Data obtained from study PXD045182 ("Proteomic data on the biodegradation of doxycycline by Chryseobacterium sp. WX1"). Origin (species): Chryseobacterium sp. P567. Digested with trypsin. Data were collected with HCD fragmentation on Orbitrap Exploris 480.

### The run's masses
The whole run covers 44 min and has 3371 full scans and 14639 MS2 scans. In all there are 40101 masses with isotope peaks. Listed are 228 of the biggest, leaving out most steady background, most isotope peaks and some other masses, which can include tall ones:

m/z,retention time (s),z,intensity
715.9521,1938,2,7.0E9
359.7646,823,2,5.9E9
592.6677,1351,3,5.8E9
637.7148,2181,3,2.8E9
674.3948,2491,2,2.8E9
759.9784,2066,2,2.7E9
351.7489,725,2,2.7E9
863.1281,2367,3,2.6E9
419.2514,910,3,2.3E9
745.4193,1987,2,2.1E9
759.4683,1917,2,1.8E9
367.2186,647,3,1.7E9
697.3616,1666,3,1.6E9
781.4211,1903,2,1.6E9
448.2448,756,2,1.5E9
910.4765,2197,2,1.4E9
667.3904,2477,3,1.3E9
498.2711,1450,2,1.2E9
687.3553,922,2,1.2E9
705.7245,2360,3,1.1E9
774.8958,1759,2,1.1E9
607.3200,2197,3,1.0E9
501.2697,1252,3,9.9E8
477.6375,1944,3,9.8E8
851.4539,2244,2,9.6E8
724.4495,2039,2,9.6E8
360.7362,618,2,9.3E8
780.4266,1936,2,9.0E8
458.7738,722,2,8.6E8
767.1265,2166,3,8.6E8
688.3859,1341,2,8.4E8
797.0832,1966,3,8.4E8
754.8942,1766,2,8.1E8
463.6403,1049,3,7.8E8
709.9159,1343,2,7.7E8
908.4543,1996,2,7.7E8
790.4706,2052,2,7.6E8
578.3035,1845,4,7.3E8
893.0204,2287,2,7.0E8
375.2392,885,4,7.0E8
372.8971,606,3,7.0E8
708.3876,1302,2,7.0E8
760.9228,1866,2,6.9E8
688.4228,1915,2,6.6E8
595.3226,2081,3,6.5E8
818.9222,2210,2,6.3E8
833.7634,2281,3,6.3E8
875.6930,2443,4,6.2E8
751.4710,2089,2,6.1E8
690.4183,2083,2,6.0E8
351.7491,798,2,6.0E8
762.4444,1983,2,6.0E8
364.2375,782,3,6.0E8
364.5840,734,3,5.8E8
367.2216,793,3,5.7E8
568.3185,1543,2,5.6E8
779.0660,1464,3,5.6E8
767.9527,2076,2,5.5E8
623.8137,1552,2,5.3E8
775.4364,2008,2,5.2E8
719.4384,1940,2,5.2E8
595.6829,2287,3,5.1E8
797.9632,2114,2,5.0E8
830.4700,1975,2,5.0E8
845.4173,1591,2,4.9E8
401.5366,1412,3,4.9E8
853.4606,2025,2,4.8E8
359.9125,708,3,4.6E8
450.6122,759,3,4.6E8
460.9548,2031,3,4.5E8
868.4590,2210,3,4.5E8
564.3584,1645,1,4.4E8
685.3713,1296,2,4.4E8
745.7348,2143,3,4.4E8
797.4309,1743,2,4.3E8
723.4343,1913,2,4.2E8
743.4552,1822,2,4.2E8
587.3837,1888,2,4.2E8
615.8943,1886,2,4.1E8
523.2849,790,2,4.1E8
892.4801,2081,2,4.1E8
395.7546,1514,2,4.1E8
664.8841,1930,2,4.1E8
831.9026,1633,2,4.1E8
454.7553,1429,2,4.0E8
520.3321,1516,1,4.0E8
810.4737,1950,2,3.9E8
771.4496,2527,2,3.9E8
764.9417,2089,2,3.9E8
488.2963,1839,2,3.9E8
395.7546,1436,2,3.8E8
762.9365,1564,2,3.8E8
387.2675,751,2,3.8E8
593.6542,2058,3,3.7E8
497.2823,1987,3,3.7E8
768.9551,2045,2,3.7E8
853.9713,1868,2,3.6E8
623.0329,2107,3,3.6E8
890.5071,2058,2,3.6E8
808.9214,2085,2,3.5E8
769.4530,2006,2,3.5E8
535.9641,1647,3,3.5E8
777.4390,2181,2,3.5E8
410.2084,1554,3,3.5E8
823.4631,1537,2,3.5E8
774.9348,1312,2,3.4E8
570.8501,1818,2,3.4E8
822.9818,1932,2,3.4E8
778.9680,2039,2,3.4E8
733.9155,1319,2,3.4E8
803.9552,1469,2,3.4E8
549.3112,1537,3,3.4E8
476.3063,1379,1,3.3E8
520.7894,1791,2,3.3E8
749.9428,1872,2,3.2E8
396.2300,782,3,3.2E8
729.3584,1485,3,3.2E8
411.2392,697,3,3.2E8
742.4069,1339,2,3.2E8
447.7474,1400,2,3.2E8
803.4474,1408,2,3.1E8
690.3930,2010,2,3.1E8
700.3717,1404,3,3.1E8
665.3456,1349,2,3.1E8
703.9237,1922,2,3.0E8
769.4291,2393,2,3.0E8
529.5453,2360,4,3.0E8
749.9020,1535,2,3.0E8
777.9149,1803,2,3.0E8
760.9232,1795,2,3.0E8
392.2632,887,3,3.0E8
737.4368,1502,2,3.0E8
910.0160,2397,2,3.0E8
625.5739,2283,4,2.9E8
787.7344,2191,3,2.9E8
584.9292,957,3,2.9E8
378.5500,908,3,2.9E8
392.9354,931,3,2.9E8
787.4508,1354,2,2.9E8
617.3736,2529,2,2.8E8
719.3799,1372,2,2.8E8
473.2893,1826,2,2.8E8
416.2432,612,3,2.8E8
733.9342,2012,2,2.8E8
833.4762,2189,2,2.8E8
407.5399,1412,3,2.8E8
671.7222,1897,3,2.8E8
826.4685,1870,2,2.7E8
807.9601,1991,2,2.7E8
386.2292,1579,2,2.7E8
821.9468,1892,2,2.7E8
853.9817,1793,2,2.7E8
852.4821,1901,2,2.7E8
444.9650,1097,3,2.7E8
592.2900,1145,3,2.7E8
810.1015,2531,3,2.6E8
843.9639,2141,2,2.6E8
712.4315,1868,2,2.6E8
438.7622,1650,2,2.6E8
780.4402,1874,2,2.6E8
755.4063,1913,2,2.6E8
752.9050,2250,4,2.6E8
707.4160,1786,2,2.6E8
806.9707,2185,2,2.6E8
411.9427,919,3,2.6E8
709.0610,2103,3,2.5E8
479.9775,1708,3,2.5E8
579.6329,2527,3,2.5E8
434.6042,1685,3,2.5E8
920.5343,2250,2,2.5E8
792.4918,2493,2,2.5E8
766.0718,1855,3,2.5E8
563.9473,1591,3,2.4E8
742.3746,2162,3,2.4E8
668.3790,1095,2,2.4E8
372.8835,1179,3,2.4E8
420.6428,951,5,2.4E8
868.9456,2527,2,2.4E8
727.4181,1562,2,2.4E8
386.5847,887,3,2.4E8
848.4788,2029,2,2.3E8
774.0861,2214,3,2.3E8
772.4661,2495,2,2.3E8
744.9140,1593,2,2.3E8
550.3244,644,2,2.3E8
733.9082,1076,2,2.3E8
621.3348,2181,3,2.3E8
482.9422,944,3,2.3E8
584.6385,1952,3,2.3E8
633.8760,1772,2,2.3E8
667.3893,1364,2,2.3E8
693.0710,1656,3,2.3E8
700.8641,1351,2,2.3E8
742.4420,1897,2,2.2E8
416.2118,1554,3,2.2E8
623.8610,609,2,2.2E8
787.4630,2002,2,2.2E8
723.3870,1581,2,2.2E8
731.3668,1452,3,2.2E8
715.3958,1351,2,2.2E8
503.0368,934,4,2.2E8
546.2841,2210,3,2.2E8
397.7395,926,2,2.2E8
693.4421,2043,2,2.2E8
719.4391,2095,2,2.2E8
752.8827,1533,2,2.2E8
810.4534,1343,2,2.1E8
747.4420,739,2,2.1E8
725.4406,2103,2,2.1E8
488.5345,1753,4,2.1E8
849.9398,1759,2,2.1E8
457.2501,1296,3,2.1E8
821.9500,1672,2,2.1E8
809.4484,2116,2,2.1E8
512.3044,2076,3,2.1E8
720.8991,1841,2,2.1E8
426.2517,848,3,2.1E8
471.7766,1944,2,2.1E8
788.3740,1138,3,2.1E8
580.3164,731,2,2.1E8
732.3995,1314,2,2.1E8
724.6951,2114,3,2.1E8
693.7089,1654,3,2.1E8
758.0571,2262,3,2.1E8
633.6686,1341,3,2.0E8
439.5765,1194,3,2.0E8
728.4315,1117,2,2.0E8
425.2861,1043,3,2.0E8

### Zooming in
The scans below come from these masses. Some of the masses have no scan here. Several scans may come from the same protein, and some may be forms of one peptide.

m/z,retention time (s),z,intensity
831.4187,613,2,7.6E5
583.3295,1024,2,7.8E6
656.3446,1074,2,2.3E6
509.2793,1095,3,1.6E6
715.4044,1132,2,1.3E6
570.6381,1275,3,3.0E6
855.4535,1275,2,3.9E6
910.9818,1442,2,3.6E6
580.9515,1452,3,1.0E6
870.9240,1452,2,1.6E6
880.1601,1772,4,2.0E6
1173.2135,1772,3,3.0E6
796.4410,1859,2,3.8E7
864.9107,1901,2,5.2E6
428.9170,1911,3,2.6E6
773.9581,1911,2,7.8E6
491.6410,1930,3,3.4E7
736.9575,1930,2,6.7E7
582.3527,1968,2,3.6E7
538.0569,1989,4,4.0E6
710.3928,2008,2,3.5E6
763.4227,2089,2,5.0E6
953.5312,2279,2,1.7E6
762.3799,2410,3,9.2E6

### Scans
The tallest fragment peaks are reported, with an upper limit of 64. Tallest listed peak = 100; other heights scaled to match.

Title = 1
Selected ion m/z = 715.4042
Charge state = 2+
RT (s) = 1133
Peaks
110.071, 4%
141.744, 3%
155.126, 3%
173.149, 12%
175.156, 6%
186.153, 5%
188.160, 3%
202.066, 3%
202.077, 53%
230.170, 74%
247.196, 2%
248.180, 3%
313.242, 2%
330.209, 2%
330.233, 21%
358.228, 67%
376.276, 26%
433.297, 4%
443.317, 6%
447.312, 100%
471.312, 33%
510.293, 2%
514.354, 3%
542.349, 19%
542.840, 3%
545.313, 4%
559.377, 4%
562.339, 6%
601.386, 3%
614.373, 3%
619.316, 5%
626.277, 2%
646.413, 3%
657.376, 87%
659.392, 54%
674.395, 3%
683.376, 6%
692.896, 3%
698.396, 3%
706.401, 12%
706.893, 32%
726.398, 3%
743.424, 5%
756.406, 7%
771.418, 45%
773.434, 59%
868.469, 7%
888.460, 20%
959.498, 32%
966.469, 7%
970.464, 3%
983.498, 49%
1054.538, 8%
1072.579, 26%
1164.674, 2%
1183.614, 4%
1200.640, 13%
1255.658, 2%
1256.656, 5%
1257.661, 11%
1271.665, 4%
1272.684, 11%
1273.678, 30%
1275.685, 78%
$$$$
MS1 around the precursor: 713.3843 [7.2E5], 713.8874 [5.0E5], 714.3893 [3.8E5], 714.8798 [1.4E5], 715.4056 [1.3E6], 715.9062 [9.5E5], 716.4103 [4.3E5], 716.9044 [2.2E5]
Candidates, best first:
* (tmt)-QLADNPDAK(tmt) (99%)
Source protein: Quinolinate synthase (nadA, A0A3G5Z0E3, Chryseobacterium indologenes)
Fragment annotation: 447.312 y2, 657.376 b4, 230.170 whole tag, 358.228 b1, 773.434 y5, 659.392 y4, 983.498 b7, 771.418 b5, 471.312 b2, 706.893 p-NH3^2+, 959.498 y7, 1072.579 y8, 376.276 y1, 330.233 a1, 888.460 y6, 542.349 b3, 706.401 p-H2O^2+, 1054.538 b8, 756.406 y5-NH3, 868.469 b6, 966.469 b7-NH3, 443.317 a2, 562.339 y3, 743.424 a5, 545.313 y3-NH3, 514.354 a3

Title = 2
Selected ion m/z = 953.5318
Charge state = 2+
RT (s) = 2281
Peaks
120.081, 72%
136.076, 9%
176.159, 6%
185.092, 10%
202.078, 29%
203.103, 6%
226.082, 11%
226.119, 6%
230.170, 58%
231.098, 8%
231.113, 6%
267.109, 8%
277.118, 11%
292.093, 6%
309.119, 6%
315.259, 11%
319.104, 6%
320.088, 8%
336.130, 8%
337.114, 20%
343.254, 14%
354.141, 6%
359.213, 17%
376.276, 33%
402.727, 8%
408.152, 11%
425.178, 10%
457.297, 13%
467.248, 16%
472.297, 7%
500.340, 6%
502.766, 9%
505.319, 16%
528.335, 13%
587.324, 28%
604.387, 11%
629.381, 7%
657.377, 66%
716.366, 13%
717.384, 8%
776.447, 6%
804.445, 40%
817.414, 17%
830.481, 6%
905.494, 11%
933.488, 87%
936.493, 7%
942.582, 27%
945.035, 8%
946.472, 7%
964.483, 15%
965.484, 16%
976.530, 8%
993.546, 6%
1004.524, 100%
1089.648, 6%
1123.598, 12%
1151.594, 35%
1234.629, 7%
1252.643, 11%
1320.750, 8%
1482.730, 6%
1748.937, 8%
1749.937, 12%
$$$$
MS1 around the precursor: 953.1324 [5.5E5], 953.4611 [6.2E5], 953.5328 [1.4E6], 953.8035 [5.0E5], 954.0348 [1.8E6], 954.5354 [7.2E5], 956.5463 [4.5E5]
Candidates, best first:
* (tmt)-ELDETFPQLVEK(tmt) (99%)
Source protein: Peptide chain release factor 2 (prfB, A0A411DLD5, Chryseobacterium indologenes)
Fragment annotation: 120.081 imm(F), 230.170 whole tag, 376.276 y1, 587.324 b3, 942.582 y6, 817.414 b5, 359.213 b1, 505.319 y2, 965.484 b6 isotope, 964.483 b6, 716.366 b4, 604.387 y3, 936.493 a6, 472.297 b2, 946.472 b6-H2O, 1089.648 y7

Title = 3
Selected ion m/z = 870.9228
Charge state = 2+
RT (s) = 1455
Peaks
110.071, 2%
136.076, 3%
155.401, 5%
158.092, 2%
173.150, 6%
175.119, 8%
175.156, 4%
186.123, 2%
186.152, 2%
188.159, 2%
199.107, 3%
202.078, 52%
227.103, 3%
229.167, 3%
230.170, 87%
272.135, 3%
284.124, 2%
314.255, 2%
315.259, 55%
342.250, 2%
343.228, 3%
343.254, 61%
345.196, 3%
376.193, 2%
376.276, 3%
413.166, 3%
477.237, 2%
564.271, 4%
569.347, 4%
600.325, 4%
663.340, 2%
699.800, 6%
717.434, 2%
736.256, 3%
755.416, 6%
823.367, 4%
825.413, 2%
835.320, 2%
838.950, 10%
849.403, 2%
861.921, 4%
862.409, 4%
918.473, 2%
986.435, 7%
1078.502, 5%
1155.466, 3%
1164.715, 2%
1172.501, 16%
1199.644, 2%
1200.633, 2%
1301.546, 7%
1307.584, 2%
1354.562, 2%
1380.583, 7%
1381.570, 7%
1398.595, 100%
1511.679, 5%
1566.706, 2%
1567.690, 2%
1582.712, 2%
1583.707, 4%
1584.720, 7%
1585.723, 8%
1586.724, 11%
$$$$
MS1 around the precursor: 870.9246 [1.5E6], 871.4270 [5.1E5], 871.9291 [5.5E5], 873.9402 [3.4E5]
Candidates, best first:
* (tmt)-IPEGEYC(cam)VSTSNR (99%)
Source protein: 3-isopropylmalate dehydratase large subunit (leuC, A0A411DN13, Chryseobacterium indologenes)
Fragment annotation: 1398.595 y12, 230.170 whole tag, 343.254 b1, 315.259 a1, 1172.501 y10, 175.119 y1, 986.435 y8, 1380.583 y12-H2O, 1301.546 y11, 1381.570 y12-NH3, 755.416 b5, 699.800 y12^2+, 1078.502 b7, 564.271 y5, 861.921 p-H2O^2+, 862.409 p-NH3^2+, 823.367 y7, 569.347 b3, 199.107 int PE-CO, 413.166 int PEGE, 227.103 int PE, 736.256 int PEGEYC(cam), 136.076 imm(Y), 1155.466 y10-NH3, 272.135 y2-NH3, 663.340 y6, 376.193 y3, 284.124 int PEG, 158.092 y1-NH3, 1566.706 b12, 918.473 b6, 477.237 y4

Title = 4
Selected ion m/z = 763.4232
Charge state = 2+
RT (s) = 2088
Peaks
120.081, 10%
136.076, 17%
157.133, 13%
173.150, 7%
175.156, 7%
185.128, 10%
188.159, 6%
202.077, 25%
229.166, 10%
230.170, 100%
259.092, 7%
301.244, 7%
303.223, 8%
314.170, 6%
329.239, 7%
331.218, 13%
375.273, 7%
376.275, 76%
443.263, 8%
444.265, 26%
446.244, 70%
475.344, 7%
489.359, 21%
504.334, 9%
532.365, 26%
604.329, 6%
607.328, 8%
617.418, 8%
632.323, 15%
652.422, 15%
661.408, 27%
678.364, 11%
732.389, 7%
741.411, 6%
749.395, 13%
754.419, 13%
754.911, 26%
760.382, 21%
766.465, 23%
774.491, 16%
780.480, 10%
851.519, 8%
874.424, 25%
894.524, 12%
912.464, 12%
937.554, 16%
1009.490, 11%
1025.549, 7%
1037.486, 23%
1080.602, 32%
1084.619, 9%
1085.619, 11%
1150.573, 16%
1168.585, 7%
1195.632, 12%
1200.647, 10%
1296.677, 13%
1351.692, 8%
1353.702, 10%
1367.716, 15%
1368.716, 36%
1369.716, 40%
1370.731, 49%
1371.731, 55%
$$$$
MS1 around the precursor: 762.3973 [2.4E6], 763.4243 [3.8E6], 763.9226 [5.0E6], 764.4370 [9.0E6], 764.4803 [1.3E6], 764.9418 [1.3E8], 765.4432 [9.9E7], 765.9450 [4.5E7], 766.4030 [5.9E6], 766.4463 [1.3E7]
Candidates, best first:
* (tmt)-TDWQNYLK(tmt) (99%)
Source protein: 5-methyltetrahydropteroyltriglutamate--homocysteine methyltransferase (metE, A0A411DT77, Chryseobacterium indologenes)
Fragment annotation: 230.170 whole tag, 376.275 y1, 446.244 b2, 1080.602 y6, 754.911 p-NH3^2+, 874.424 b5, 766.465 y4, 1037.486 b6, 760.382 b4, 489.359 y2, 136.076 imm(Y), 1150.573 b7, 632.323 b3, 652.422 y3, 754.419 p-H2O^2+, 331.218 b1, 894.524 y5, 1195.632 y7, 1009.490 a6, 303.223 a1, 732.389 a4, 604.329 a3

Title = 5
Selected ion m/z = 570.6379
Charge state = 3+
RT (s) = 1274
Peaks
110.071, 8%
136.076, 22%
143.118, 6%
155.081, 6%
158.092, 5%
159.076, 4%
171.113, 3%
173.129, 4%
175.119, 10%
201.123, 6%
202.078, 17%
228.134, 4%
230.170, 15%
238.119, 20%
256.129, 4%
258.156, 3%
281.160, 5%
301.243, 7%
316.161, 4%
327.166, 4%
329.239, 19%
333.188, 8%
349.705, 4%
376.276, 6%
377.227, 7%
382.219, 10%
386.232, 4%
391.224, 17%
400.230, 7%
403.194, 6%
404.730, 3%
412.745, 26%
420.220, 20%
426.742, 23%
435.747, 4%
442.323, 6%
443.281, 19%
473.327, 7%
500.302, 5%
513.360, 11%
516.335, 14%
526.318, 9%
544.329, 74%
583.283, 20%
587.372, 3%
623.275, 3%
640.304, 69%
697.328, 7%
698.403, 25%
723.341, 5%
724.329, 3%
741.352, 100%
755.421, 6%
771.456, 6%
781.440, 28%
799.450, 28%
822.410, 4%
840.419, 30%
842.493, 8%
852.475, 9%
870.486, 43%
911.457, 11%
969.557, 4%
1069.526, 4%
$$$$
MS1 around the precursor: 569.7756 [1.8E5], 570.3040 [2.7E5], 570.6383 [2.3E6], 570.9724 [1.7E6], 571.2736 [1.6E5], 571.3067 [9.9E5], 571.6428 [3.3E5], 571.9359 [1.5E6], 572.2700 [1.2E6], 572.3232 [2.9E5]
Candidates, best first:
* (tmt)-VNTPGTAVTGYSGTR (99%)
Source protein: Neutral metalloproteinase (EU348_06000, A0A411DK83, Chryseobacterium indologenes)
Fragment annotation: 741.352 y7, 544.329 b3, 640.304 y6, 870.486 b7, 840.419 y8, 781.440 b6-H2O, 799.450 b6, 698.403 b5, 136.076 imm(Y), 583.283 y5, 420.220 y4, 238.119 int TPG-H2O, 443.281 b2, 329.239 b1, 230.170 whole tag, 516.335 a3, 911.457 y9, 175.119 y1, 526.318 b3-H2O, 852.475 b7-H2O, 333.188 y3, 842.493 a7, 301.243 a1, 771.456 a6, 201.123 int VT, 155.081 int PG, 143.118 int AV-CO, 403.194 y4-NH3, 158.092 y1-NH3, 723.341 y7-H2O, 969.557 b8, 256.129 int TPG, 327.166 int PGTA, 159.076 int GT, 1069.526 y11, 822.410 y8-H2O, 173.129 int VT-CO, 316.161 y3-NH3, 724.329 y7-NH3, 258.156 y2-H2O, 171.113 int AV, 623.275 y6-NH3

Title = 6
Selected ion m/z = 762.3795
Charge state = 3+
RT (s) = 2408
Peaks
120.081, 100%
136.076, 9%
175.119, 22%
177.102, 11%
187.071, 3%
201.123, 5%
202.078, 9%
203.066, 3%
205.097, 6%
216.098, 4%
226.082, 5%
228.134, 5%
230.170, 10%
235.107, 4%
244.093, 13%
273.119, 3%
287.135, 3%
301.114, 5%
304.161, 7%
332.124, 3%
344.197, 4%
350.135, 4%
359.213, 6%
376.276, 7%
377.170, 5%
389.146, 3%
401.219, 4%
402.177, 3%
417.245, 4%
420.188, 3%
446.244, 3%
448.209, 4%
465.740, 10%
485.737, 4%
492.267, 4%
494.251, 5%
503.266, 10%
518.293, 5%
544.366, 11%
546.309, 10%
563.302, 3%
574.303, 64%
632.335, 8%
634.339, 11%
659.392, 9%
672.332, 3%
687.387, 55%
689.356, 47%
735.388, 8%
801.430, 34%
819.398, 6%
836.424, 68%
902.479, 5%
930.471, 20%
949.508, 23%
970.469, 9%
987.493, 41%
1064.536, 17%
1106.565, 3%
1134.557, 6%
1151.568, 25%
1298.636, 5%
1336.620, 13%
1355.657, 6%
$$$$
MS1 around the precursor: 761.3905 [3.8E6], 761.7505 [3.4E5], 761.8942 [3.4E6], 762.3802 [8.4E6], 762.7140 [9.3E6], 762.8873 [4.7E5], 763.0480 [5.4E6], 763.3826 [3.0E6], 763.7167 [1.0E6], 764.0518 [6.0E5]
Candidates, best first:
* (tmt)-ESGALNEGFSDIFGNTIER (99%)
Source protein: Neutral metalloproteinase (EU348_06000, A0A411DK83, Chryseobacterium indologenes)
Fragment annotation: 120.081 imm(F), 836.424 y7, 574.303 b4, 687.387 b5, 689.356 y6, 987.493 b8, 801.430 b6, 1151.568 y10, 949.508 y8, 175.119 y1, 930.471 b7, 1064.536 y9, 1336.620 b11, 244.093 int NE, 177.102 int GF-CO, 503.266 b3, 546.309 a4, 230.170 whole tag, 659.392 a5, 970.469 b8-NH3, 632.335 y5, 304.161 y2, 359.213 b1, 1134.557 b9, 1355.657 y12, 819.398 y7-NH3, 205.097 int GF, 228.134 int LN, 226.082 int NE-H2O, 518.293 y4, 301.114 int NEG, 902.479 a7, 1298.636 y11, 417.245 y3, 216.098 int NT, 235.107 int FS, 350.135 int FSD, 203.066 int SD, 287.135 y2-NH3, 273.119 int GNT, 672.332 y6-NH3, 420.188 int FGNT, 446.244 b2, 332.124 int FSD-H2O, 1106.565 a9, 187.071 int EG

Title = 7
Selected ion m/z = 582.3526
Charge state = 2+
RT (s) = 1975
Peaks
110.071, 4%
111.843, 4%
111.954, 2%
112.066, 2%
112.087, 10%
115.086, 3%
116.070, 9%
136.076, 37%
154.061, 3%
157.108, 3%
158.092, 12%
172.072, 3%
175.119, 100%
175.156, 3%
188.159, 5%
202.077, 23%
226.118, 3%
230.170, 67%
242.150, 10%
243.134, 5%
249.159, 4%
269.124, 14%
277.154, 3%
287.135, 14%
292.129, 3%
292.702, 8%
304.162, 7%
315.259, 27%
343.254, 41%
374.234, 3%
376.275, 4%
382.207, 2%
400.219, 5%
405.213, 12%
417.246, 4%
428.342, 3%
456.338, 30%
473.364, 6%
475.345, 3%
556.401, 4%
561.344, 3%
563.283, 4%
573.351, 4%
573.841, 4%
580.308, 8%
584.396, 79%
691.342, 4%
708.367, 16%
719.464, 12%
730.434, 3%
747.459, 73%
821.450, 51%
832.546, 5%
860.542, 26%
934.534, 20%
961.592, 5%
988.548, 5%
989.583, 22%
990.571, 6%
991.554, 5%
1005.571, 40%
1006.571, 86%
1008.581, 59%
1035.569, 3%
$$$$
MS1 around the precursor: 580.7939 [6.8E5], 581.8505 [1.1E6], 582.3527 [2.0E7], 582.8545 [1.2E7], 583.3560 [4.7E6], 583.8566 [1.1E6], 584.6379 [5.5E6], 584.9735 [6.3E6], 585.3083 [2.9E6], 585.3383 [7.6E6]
Candidates, best first:
* (tmt)-IIQYIER (95%)
Source protein: Phosphoenolpyruvate carboxylase (EU348_09505, A0A411DM15, Chryseobacterium indologenes)
Fragment annotation: 175.119 y1, 584.396 b3, 747.459 b4, 230.170 whole tag, 821.450 y6, 343.254 b1, 136.076 imm(Y), 456.338 b2, 315.259 a1, 860.542 b5, 989.583 b6, 708.367 y5, 287.135 y2-NH3, 719.464 a4, 158.092 y1-NH3, 405.213 int IQY, 112.087 imm(R-NH3), 242.150 int IQ, 580.308 y4, 304.162 y2, 400.219 y3-NH3, 832.546 a5, 961.592 a6, 243.134 int IE, 691.342 y5-NH3, 573.841 p-NH3^2+, 417.246 y3, 563.283 y4-NH3, 249.159 int YI-CO, 556.401 a3, 573.351 p-H2O^2+, 428.342 a2, 157.108 y1-H2O, 277.154 int YI, 730.434 b4-NH3, 292.129 int QY

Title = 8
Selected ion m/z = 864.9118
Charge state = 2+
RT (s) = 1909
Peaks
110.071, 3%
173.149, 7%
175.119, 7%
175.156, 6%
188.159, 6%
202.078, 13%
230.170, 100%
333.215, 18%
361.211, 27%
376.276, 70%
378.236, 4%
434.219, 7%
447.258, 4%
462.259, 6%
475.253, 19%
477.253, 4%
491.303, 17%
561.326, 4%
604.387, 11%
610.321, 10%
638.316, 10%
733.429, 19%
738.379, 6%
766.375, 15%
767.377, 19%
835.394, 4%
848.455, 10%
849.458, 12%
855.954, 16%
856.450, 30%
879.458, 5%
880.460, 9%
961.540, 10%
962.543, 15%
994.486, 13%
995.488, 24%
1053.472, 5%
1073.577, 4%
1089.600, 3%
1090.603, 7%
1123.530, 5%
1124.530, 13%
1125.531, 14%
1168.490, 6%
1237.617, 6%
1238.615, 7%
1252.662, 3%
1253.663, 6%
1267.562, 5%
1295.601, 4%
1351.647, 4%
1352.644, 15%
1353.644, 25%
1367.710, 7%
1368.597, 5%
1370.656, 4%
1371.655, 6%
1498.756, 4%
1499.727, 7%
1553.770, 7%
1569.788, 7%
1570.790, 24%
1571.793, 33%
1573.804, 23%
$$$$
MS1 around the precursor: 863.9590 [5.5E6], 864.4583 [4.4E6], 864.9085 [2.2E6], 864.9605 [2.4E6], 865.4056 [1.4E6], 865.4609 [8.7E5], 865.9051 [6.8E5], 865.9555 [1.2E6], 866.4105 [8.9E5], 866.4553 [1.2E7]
Candidates, best first:
* (tmt)-MTVC(cam)NMSIEMGAR (90%)
Source protein: 3-isopropylmalate dehydratase large subunit (leuC, A0A411DN13, Chryseobacterium indologenes)
Fragment annotation: 230.170 whole tag, 361.211 b1, 333.215 a1, 175.119 y1, 434.219 y4, 462.259 b2, 1168.490 y10, 1053.472 b7, 1368.597 y12, 1267.562 y11, 835.394 b5, 1295.601 b9, 561.326 b3
Likely interfering peptide: (tmt)-MNYQLDEIDK(tmt), charge 2, m/z 863.96; its peaks: 376.276 y1, 475.253 b2, 491.303 y2, 604.387 y3, 638.316 b3, 733.429 y4, 766.375 b4, 848.455 y5, 879.458 b5, 961.540 y6, 994.486 b6, 1089.600 y7, 1123.530 b7, 1252.662 y8, 1351.647 b9

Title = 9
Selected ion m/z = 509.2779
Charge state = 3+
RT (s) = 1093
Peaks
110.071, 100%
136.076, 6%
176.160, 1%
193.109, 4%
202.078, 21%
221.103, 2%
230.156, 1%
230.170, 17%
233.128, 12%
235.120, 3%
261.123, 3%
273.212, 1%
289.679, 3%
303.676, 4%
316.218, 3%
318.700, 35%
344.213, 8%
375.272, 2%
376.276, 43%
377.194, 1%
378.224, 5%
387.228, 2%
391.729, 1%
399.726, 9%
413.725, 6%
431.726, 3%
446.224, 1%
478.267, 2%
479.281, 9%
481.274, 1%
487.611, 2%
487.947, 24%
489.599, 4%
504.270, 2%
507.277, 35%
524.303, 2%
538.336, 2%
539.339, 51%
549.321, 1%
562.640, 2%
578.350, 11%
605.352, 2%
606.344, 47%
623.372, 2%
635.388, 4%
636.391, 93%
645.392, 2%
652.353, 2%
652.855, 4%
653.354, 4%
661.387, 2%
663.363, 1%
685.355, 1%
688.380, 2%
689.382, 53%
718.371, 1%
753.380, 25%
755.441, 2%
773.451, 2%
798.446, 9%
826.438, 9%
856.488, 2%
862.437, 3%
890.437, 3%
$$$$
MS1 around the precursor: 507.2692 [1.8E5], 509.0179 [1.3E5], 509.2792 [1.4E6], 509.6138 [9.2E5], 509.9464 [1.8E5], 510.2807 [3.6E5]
Candidates, best first:
* (tmt)-NYVM(ox)HPYK(tmt) (99%)
Source protein: Peptide chain release factor 2 (prfB, A0A411DLD5, Chryseobacterium indologenes)
Fragment annotation: 110.071 imm(H), 636.391 y3, 689.382 b4-CH4SO, 539.339 y2, 606.344 b3, 376.276 y1, 318.700 y3^2+, 507.277 b2, 753.380 b4, 487.947 p-CH4SO^3+, 230.170 whole tag, 233.128 int PY-CO, 578.350 a3, 479.281 a2, 826.438 b5-CH4SO, 344.213 b1, 136.076 imm(Y), 890.437 b5, 235.120 int HP, 261.123 int PY, 316.218 a1, 387.228 y4^2+, 856.488 y5-CH4SO, 773.451 y4, 755.441 y4-H2O

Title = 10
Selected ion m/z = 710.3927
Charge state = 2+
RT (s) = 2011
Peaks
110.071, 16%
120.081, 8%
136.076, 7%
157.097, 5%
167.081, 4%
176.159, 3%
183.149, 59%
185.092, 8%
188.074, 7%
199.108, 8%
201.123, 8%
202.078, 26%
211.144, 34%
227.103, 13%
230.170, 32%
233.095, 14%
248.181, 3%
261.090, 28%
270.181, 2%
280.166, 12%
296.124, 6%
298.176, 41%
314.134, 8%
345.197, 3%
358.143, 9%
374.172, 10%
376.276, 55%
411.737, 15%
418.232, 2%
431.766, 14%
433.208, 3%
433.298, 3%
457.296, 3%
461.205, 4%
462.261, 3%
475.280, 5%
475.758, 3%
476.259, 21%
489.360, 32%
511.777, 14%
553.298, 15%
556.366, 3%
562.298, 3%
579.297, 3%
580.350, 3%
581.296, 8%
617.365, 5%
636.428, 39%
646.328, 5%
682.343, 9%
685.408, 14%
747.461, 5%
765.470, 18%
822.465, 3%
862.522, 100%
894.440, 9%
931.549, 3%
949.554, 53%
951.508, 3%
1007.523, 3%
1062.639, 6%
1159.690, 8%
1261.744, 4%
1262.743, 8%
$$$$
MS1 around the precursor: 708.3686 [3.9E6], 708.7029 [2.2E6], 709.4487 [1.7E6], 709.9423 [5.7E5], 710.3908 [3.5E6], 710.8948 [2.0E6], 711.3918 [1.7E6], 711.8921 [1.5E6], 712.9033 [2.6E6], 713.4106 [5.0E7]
Candidates, best first:
* MEPISPEFIK(tmt) (99%)
Source protein: Peptidoglycan synthetase (EG352_20395, A0AAD1DXH0, Chryseobacterium indologenes)
Fragment annotation: 862.522 y5, 183.149 int PI-CO, 376.276 y1, 949.554 y6, 298.176 int PIS, 636.428 y3, 211.144 int PI, 489.360 y2, 230.170 whole tag, 261.090 b2, 765.470 y4, 233.095 a2, 431.766 y5^2+, 227.103 int EP, 280.166 int PIS-H2O, 374.172 int PEF, 358.143 b3, 1159.690 y8, 185.092 int SP, 314.134 int SPE, 201.123 int IS, 199.108 int EP-CO, 120.081 imm(F), 1062.639 y7, 296.124 int SPE-H2O, 475.280 y6^2+, 157.097 int SP-CO, 747.461 y4-H2O, 461.205 int SPEF, 167.081 int SP-H2O, 931.549 y6-H2O, 580.350 y8^2+

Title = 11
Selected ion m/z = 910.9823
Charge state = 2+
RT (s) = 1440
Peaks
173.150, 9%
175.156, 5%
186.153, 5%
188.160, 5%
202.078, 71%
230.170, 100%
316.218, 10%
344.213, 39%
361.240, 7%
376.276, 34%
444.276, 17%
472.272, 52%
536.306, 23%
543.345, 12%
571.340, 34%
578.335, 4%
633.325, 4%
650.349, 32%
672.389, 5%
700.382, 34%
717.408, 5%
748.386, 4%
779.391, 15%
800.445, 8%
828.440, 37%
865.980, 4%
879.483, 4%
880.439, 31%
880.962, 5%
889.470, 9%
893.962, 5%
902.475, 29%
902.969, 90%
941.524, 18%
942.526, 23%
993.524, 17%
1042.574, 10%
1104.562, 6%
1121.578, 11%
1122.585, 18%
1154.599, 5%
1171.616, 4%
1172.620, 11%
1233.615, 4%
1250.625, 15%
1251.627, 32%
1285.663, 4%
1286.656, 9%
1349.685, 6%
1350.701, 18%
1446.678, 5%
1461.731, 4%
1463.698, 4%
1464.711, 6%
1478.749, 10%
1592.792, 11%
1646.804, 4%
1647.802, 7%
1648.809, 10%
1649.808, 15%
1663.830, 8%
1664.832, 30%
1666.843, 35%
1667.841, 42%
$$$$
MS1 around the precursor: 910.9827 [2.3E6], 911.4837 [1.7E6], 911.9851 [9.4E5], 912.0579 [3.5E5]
Candidates, best first:
* (tmt)-NQVEQLTENC(cam)K(tmt) (99%)
Source protein: 3-isopropylmalate dehydratase large subunit (leuC, A0A411DN13, Chryseobacterium indologenes)
Fragment annotation: 230.170 whole tag, 472.272 b2, 344.213 b1, 828.440 b5, 376.276 y1, 700.382 b4, 571.340 b3, 650.349 y3, 880.439 y5, 902.475 p-NH3^2+, 536.306 y2, 941.524 b6, 444.276 a2, 993.524 y6, 1250.625 y8, 779.391 y4, 543.345 a3, 1121.578 y7, 1042.574 b7, 316.218 a1, 800.445 a5, 1349.685 y9, 1104.562 y7-NH3, 1154.599 b8-NH3, 672.389 a4, 1171.616 b8, 633.325 y3-NH3, 1285.663 b9

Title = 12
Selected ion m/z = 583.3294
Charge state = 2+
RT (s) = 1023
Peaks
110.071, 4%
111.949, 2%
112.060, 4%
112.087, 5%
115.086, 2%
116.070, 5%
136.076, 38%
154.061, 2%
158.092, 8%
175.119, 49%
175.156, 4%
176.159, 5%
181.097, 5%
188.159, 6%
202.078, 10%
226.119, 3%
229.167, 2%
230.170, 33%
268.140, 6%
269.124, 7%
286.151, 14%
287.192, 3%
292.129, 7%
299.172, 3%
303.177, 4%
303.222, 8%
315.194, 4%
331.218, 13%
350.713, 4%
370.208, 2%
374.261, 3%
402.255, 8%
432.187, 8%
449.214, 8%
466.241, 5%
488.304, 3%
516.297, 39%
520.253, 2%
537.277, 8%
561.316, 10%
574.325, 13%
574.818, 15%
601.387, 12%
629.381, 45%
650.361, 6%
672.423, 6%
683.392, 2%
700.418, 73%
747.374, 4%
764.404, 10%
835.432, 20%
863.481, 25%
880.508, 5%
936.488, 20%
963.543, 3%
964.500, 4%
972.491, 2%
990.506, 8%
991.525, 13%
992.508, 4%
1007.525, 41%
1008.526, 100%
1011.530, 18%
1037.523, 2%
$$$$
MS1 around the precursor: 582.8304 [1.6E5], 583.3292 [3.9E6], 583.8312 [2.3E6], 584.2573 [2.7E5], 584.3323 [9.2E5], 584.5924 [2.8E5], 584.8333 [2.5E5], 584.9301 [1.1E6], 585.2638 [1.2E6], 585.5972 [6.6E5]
Candidates, best first:
* (tmt)-TANLAYQR (99%)
Source protein: Neutral metalloproteinase (EU348_06000, A0A411DK83, Chryseobacterium indologenes)
Fragment annotation: 700.418 b5, 175.119 y1, 629.381 b4, 516.297 b3, 136.076 imm(Y), 230.170 whole tag, 863.481 b6, 574.818 p-NH3^2+, 286.151 y2-NH3, 331.218 b1, 574.325 p-H2O^2+, 601.387 a4, 764.404 y6, 449.214 y3-NH3, 402.255 b2, 537.277 y4, 303.222 a1, 158.092 y1-NH3, 292.129 int YQ, 650.361 y5, 672.423 a5, 466.241 y3, 112.087 imm(R-NH3), 303.177 y2, 747.374 y6-NH3, 299.172 int ANL, 488.304 a3, 374.261 a2, 520.253 y4-NH3, 370.208 int ANLA, 683.392 b5-NH3

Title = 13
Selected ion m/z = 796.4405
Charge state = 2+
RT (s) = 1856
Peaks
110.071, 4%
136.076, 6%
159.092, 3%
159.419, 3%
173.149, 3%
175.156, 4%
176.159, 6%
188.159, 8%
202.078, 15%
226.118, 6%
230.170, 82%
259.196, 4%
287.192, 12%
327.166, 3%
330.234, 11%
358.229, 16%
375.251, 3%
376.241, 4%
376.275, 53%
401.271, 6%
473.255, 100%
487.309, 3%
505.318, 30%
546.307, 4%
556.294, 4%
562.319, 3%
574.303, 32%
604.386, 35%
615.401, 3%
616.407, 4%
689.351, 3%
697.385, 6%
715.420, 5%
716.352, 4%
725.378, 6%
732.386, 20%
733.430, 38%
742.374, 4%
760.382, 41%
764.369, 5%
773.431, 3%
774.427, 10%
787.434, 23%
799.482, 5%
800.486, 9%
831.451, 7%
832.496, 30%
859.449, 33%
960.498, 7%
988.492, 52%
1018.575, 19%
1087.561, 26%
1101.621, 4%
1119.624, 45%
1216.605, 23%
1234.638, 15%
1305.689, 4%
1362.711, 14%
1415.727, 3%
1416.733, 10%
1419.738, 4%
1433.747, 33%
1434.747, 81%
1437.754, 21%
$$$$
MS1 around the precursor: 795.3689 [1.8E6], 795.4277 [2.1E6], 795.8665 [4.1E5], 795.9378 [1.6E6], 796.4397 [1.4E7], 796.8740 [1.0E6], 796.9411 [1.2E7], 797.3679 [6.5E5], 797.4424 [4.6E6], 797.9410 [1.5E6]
Candidates, best first:
* (tmt)-GADTWVEVEK(tmt) (99%)
Source protein: tRNA (guanosine(18)-2'-O)-methyltransferase (trmH, A0A411DU30, Chryseobacterium indologenes)
Fragment annotation: 473.255 b3, 230.170 whole tag, 376.275 y1, 988.492 b7, 1119.624 y7, 760.382 b5, 733.430 y4, 604.386 y3, 859.449 b6, 574.303 b4, 505.318 y2, 832.496 y5, 1087.561 b8, 1216.605 b9, 787.434 p-H2O^2+, 732.386 a5, 1018.575 y6, 358.229 b2, 287.192 b1, 330.234 a2, 831.451 a6, 960.498 a7, 715.420 y4-H2O, 1305.689 y9, 556.294 b4-H2O, 546.307 a4, 742.374 b5-H2O, 1101.621 y7-H2O, 259.196 a1, 159.092 imm(W), 487.309 y2-H2O

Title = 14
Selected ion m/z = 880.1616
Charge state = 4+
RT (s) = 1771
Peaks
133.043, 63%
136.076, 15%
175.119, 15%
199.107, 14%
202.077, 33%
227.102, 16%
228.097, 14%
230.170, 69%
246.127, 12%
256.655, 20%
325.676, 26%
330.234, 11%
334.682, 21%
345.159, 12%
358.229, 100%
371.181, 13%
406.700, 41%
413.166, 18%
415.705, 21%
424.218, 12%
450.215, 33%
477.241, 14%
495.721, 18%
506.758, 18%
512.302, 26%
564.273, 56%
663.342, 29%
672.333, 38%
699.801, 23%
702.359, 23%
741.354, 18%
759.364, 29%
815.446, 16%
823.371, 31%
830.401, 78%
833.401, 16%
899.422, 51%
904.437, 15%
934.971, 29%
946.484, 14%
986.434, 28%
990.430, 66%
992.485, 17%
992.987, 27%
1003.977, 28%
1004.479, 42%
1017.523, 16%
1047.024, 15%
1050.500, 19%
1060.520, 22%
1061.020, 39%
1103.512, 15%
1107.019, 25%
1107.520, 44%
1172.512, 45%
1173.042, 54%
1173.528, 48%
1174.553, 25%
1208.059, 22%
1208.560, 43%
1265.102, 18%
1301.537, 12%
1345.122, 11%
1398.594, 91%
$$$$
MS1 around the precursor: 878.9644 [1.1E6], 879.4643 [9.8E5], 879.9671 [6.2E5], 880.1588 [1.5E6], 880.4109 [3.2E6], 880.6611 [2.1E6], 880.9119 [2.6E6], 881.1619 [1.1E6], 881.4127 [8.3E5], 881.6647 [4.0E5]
Against scan 3, this peptide measures about 1776.79 Da heavier. The peaks in common include that scan's y4, y5, y6, y7, y8, y11, y12 and y12^2+.
Candidates, best first:
* (tmt)-QPGC(cam)SAC(cam)LAMNDDK(tmt)IPEGEYC(cam)VSTSNR (99%)
Source protein: 3-isopropylmalate dehydratase large subunit (leuC, A0A411DN13, Chryseobacterium indologenes)
Fragment annotation: 358.229 b1, 1398.594 y12, 830.401 b6, 230.170 whole tag, 990.430 b7, 133.043 imm(C(cam)), 564.273 y5, 1107.520 y17^2+ isotope, 1208.560 y19^2+ isotope, 1004.479 b14^2+ isotope, 1061.020 b15^2+ isotope, 672.333 b4, 823.371 y7, 759.364 b5, 934.971 y14^2+, 663.342 y6, 986.434 y8, 1003.977 b14^2+, 992.987 y15^2+ isotope, 512.302 b3, 1174.553 b9, 1107.019 y17^2+, 702.359 int NDDK(tmt), 699.801 y12^2+, 1060.520 b15^2+, 1208.059 y19^2+, 413.166 int PEGE, 741.354 b5-H2O, 992.485 y15^2+, 227.102 int PE, 136.076 imm(Y), 175.119 y1, 1103.512 b8, 199.107 int PE-CO, 477.241 y4, 345.159 int AC(cam)L, 1301.537 y11, 330.234 a1

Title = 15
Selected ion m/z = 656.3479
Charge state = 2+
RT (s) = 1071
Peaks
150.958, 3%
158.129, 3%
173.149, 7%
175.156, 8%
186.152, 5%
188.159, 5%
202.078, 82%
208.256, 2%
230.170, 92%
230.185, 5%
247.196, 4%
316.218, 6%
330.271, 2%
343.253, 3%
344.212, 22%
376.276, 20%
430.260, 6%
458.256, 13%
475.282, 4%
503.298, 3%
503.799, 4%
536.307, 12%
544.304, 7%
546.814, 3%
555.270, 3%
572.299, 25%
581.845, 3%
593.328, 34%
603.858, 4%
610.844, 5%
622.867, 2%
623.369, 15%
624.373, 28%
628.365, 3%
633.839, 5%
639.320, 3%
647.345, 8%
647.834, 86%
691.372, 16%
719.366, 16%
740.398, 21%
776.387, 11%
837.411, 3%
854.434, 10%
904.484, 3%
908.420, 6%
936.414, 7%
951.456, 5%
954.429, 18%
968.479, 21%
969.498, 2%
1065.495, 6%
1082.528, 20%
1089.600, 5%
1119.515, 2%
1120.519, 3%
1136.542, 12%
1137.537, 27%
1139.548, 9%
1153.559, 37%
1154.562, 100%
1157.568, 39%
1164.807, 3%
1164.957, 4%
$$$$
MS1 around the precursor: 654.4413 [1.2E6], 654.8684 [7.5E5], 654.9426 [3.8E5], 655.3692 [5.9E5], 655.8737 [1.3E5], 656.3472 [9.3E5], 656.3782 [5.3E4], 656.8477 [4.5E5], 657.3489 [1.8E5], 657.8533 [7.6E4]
Candidates, best first:
* (tmt)-NNNFGC(cam)K(tmt) (99%)
Source protein: Nucleotidyltransferase family protein (EG352_16340, A0AAD1DWH6, Chryseobacterium indologenes)
Fragment annotation: 230.170 whole tag, 647.834 p-NH3^2+, 593.328 y3, 572.299 b3, 344.212 b1, 968.479 y6, 740.398 y4, 376.276 y1, 719.366 b4, 691.372 a4, 458.256 b2, 536.307 y2, 776.387 b5, 854.434 y5, 647.345 p-H2O^2+, 936.414 b6, 544.304 a3, 316.218 a1, 908.420 a6, 430.260 a2, 951.456 y6-NH3, 837.411 y5-NH3, 555.270 b3-NH3

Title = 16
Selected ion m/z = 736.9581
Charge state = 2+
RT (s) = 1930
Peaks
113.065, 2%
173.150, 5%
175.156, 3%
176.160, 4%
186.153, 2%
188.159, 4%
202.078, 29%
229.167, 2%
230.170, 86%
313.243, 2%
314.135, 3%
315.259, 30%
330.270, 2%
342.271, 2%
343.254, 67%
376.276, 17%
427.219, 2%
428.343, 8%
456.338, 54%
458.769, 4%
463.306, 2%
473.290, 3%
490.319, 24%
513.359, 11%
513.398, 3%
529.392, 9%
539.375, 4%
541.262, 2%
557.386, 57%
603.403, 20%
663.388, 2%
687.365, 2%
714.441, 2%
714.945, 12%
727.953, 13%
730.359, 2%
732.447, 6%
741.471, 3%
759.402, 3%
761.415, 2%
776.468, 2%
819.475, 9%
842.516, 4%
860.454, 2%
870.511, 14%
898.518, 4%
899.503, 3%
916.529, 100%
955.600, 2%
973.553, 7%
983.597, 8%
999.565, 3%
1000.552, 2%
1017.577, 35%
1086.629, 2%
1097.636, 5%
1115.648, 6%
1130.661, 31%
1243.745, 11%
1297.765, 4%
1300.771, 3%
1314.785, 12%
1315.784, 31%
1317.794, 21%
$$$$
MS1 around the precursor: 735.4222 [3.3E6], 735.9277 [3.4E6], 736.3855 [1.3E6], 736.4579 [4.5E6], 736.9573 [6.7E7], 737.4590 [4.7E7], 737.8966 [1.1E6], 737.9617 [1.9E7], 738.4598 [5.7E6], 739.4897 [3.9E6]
Candidates, best first:
* (tmt)-LLTPSEINK(tmt) (99%)
Source protein: Ribonuclease 3 (rnc, A0A411DI22, Chryseobacterium indologenes)
Fragment annotation: 916.529 y6, 230.170 whole tag, 343.254 b1, 557.386 b3, 456.338 b2, 1017.577 y7, 1130.661 y8, 315.259 a1, 490.319 y2, 603.403 y3, 376.276 y1, 870.511 b6, 727.953 p-H2O^2+, 529.392 a3, 819.475 y5, 428.343 a2, 983.597 b7, 732.447 y4, 1097.636 b8, 458.769 y6^2+, 842.516 a6, 898.518 y6-H2O, 539.375 b3-H2O, 473.290 y2-NH3, 314.135 int PSE, 899.503 y6-NH3, 999.565 y7-H2O, 741.471 b5, 714.441 y4-H2O, 955.600 a7, 541.262 int PSEIN, 427.219 int PSEI, 1000.552 y7-NH3

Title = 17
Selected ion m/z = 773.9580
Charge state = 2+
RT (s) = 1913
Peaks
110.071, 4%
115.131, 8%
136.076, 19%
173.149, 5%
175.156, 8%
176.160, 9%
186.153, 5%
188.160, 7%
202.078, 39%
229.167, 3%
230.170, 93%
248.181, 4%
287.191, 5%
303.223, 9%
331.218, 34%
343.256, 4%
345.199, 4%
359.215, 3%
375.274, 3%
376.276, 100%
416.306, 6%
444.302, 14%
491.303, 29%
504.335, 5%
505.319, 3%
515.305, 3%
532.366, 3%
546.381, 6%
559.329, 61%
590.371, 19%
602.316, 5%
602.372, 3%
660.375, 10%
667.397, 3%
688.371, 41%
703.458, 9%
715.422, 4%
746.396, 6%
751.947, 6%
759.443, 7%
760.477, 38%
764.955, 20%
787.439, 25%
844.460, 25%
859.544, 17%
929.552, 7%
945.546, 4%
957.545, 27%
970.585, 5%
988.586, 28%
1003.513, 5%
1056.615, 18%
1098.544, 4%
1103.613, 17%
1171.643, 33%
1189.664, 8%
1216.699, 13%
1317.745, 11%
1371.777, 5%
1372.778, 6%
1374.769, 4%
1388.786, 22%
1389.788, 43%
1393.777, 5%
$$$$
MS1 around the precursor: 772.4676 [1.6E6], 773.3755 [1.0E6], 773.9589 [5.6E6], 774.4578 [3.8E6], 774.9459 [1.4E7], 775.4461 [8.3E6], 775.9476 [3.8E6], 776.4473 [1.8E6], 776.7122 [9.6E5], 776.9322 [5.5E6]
Candidates, best first:
* (tmt)-TIDEVGLVDK(tmt) (99%)
Source protein: Glycosyltransferase RgtA/B/C/D-like domain-containing protein (EU348_11275, A0A411DMX9, Chryseobacterium indologenes)
Fragment annotation: 376.276 y1, 230.170 whole tag, 559.329 b3, 688.371 b4, 760.477 y5, 331.218 b1, 1171.643 b9, 491.303 y2, 988.586 y7, 957.545 b7, 787.439 b5, 844.460 b6, 764.955 p-H2O^2+, 590.371 y3, 1056.615 b8, 1103.613 y8, 859.544 y6, 444.302 b2, 1216.699 y9, 660.375 a4, 703.458 y4, 303.223 a1, 759.443 a5, 929.552 a7, 416.306 a2, 970.585 y7-H2O

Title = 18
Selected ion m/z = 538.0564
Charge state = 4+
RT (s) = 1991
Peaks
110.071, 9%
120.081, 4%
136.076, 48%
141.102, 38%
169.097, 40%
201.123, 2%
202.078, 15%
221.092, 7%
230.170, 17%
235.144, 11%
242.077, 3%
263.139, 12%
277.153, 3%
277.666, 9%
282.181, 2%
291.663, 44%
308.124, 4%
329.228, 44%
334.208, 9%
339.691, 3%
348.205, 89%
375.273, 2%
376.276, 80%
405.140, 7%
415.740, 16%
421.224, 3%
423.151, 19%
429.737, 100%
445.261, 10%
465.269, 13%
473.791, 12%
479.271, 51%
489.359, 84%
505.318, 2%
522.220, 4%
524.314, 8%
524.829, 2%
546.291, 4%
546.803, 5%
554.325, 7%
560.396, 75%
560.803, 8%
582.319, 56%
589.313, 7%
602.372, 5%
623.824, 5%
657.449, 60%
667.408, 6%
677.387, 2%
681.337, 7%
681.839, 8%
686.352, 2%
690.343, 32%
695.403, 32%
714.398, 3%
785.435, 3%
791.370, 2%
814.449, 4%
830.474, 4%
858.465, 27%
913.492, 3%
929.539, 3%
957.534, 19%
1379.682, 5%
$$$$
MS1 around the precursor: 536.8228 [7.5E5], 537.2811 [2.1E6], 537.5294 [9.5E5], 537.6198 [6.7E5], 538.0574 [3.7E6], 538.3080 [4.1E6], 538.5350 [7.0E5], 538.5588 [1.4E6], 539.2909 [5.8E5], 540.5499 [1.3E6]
Candidates, best first:
* (tmt)-TNHLYVYGSDIPAIK(tmt) (99%)
Source protein: Glycerol-3-phosphate dehydrogenase/oxidase (EU348_12305, A0A411DNH3, Chryseobacterium indologenes)
Fragment annotation: 429.737 b5^2+, 348.205 b4^2+, 489.359 y2, 376.276 y1, 560.396 y3, 657.449 y4, 582.319 b3, 479.271 b6^2+, 136.076 imm(Y), 329.228 y4^2+, 291.663 b3^2+, 169.097 int PA, 141.102 int PA-CO, 690.343 b10^2+, 695.403 b4, 858.465 b5, 423.151 int YGSD, 957.534 b6, 230.170 whole tag, 263.139 int YV, 235.144 int YV-CO, 445.261 b2, 110.071 imm(H), 560.803 b7^2+, 681.839 b10-H2O^2+ isotope, 221.092 int YG, 681.337 b10-H2O^2+, 589.313 b8^2+, 554.325 a3, 667.408 a4, 623.824 b9-H2O^2+, 1379.682 b10, 308.124 int YGS, 830.474 a5, 339.691 b4-NH3^2+, 929.539 a6, 277.153 int LY, 421.224 b5-NH3^2+, 282.181 int IPA, 677.387 b4-H2O

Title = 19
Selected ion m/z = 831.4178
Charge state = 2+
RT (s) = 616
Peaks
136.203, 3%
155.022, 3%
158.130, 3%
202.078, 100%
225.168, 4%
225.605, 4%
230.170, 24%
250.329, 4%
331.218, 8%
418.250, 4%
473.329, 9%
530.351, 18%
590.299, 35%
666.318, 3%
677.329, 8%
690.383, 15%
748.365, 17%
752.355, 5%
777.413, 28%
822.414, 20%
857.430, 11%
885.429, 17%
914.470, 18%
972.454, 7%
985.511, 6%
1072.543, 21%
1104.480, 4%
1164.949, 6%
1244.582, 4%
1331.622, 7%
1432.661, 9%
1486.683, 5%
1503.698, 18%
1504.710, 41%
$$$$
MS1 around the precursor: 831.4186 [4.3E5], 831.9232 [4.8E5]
Candidates, best first:
* (tmt)-TSGDSAHSC(cam)GPK(tmt) (99%)
Source protein: PSP1 C-terminal domain-containing protein (EU348_18185, A0A411DRK4, Chryseobacterium indologenes)
Fragment annotation: 590.299 b4, 777.413 y5, 230.170 whole tag, 1072.543 y8, 822.414 p-H2O^2+, 914.470 y6, 530.351 y3, 748.365 b6, 885.429 b7, 690.383 y4, 857.430 a7, 473.329 y2, 677.329 b5, 331.218 b1, 1331.622 y11, 972.454 b8, 985.511 y7, 1244.582 y10, 418.250 b2, 666.318 y11^2+

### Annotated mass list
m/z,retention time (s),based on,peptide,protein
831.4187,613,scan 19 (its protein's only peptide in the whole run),(tmt)-TSGDSAHSC(cam)GPK(tmt),PSP1 C-terminal domain-containing protein (A0A411DRK4) (rests on one peptide)
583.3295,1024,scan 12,(tmt)-TANLAYQR,Neutral metalloproteinase (A0A411DK83)
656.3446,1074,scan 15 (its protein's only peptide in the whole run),(tmt)-NNNFGC(cam)K(tmt),Nucleotidyltransferase family protein (A0AAD1DWH6) (rests on one peptide)
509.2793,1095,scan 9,(tmt)-NYVM(ox)HPYK(tmt),prfB
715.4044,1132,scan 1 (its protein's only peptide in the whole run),(tmt)-QLADNPDAK(tmt),nadA (rests on one peptide)
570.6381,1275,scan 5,(tmt)-VNTPGTAVTGYSGTR,Neutral metalloproteinase (A0A411DK83)
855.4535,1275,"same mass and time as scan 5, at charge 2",(tmt)-VNTPGTAVTGYSGTR,Neutral metalloproteinase (A0A411DK83)
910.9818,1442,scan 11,(tmt)-NQVEQLTENC(cam)K(tmt),leuC
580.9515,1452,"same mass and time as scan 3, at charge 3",(tmt)-IPEGEYC(cam)VSTSNR,leuC
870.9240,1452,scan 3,(tmt)-IPEGEYC(cam)VSTSNR,leuC
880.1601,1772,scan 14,(tmt)-QPGC(cam)SAC(cam)LAMNDDK(tmt)IPEGEYC(cam)VSTSNR,leuC
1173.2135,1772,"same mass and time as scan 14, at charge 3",(tmt)-QPGC(cam)SAC(cam)LAMNDDK(tmt)IPEGEYC(cam)VSTSNR,leuC
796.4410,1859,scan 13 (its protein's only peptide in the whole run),(tmt)-GADTWVEVEK(tmt),trmH (rests on one peptide)
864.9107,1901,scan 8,(tmt)-MTVC(cam)NMSIEMGAR,leuC
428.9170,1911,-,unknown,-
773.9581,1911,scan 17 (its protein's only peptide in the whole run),(tmt)-TIDEVGLVDK(tmt),Glycosyltransferase RgtA/B/C/D-like domain-containing protein (A0A411DMX9) (rests on one peptide)
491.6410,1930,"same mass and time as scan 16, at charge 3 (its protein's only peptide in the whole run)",(tmt)-LLTPSEINK(tmt),rnc (rests on one peptide)
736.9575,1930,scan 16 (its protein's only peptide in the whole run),(tmt)-LLTPSEINK(tmt),rnc (rests on one peptide)
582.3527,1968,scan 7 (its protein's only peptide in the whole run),(tmt)-IIQYIER,Phosphoenolpyruvate carboxylase (A0A411DM15) (rests on one peptide)
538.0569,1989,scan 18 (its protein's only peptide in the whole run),(tmt)-TNHLYVYGSDIPAIK(tmt),Glycerol-3-phosphate dehydrogenase/oxidase (A0A411DNH3) (rests on one peptide)
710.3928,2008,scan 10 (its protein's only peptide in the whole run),MEPISPEFIK(tmt),Peptidoglycan synthetase (A0AAD1DXH0) (rests on one peptide)
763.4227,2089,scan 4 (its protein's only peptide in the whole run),(tmt)-TDWQNYLK(tmt),metE (rests on one peptide)
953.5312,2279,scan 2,(tmt)-ELDETFPQLVEK(tmt),prfB
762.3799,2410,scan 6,(tmt)-ESGALNEGFSDIFGNTIER,Neutral metalloproteinase (A0A411DK83)

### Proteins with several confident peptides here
- Scans 2 and 9: 2 peptides of Peptide chain release factor 2 (prfB, A0A411DLD5, Chryseobacterium indologenes). These scans cover residues 92-103 and 319-326 of its 370 residues.
- Scans 3, 8, 11 and 14: 4 peptides of 3-isopropylmalate dehydratase large subunit (leuC, A0A411DN13, Chryseobacterium indologenes). These scans cover residues 84-94, 220-232 and 400-426 of its 462 residues.
- Scans 5, 6 and 12: 3 peptides of Neutral metalloproteinase (EU348_06000, A0A411DK83, Chryseobacterium indologenes). These scans cover residues 225-239 and 381-407 of its 650 residues.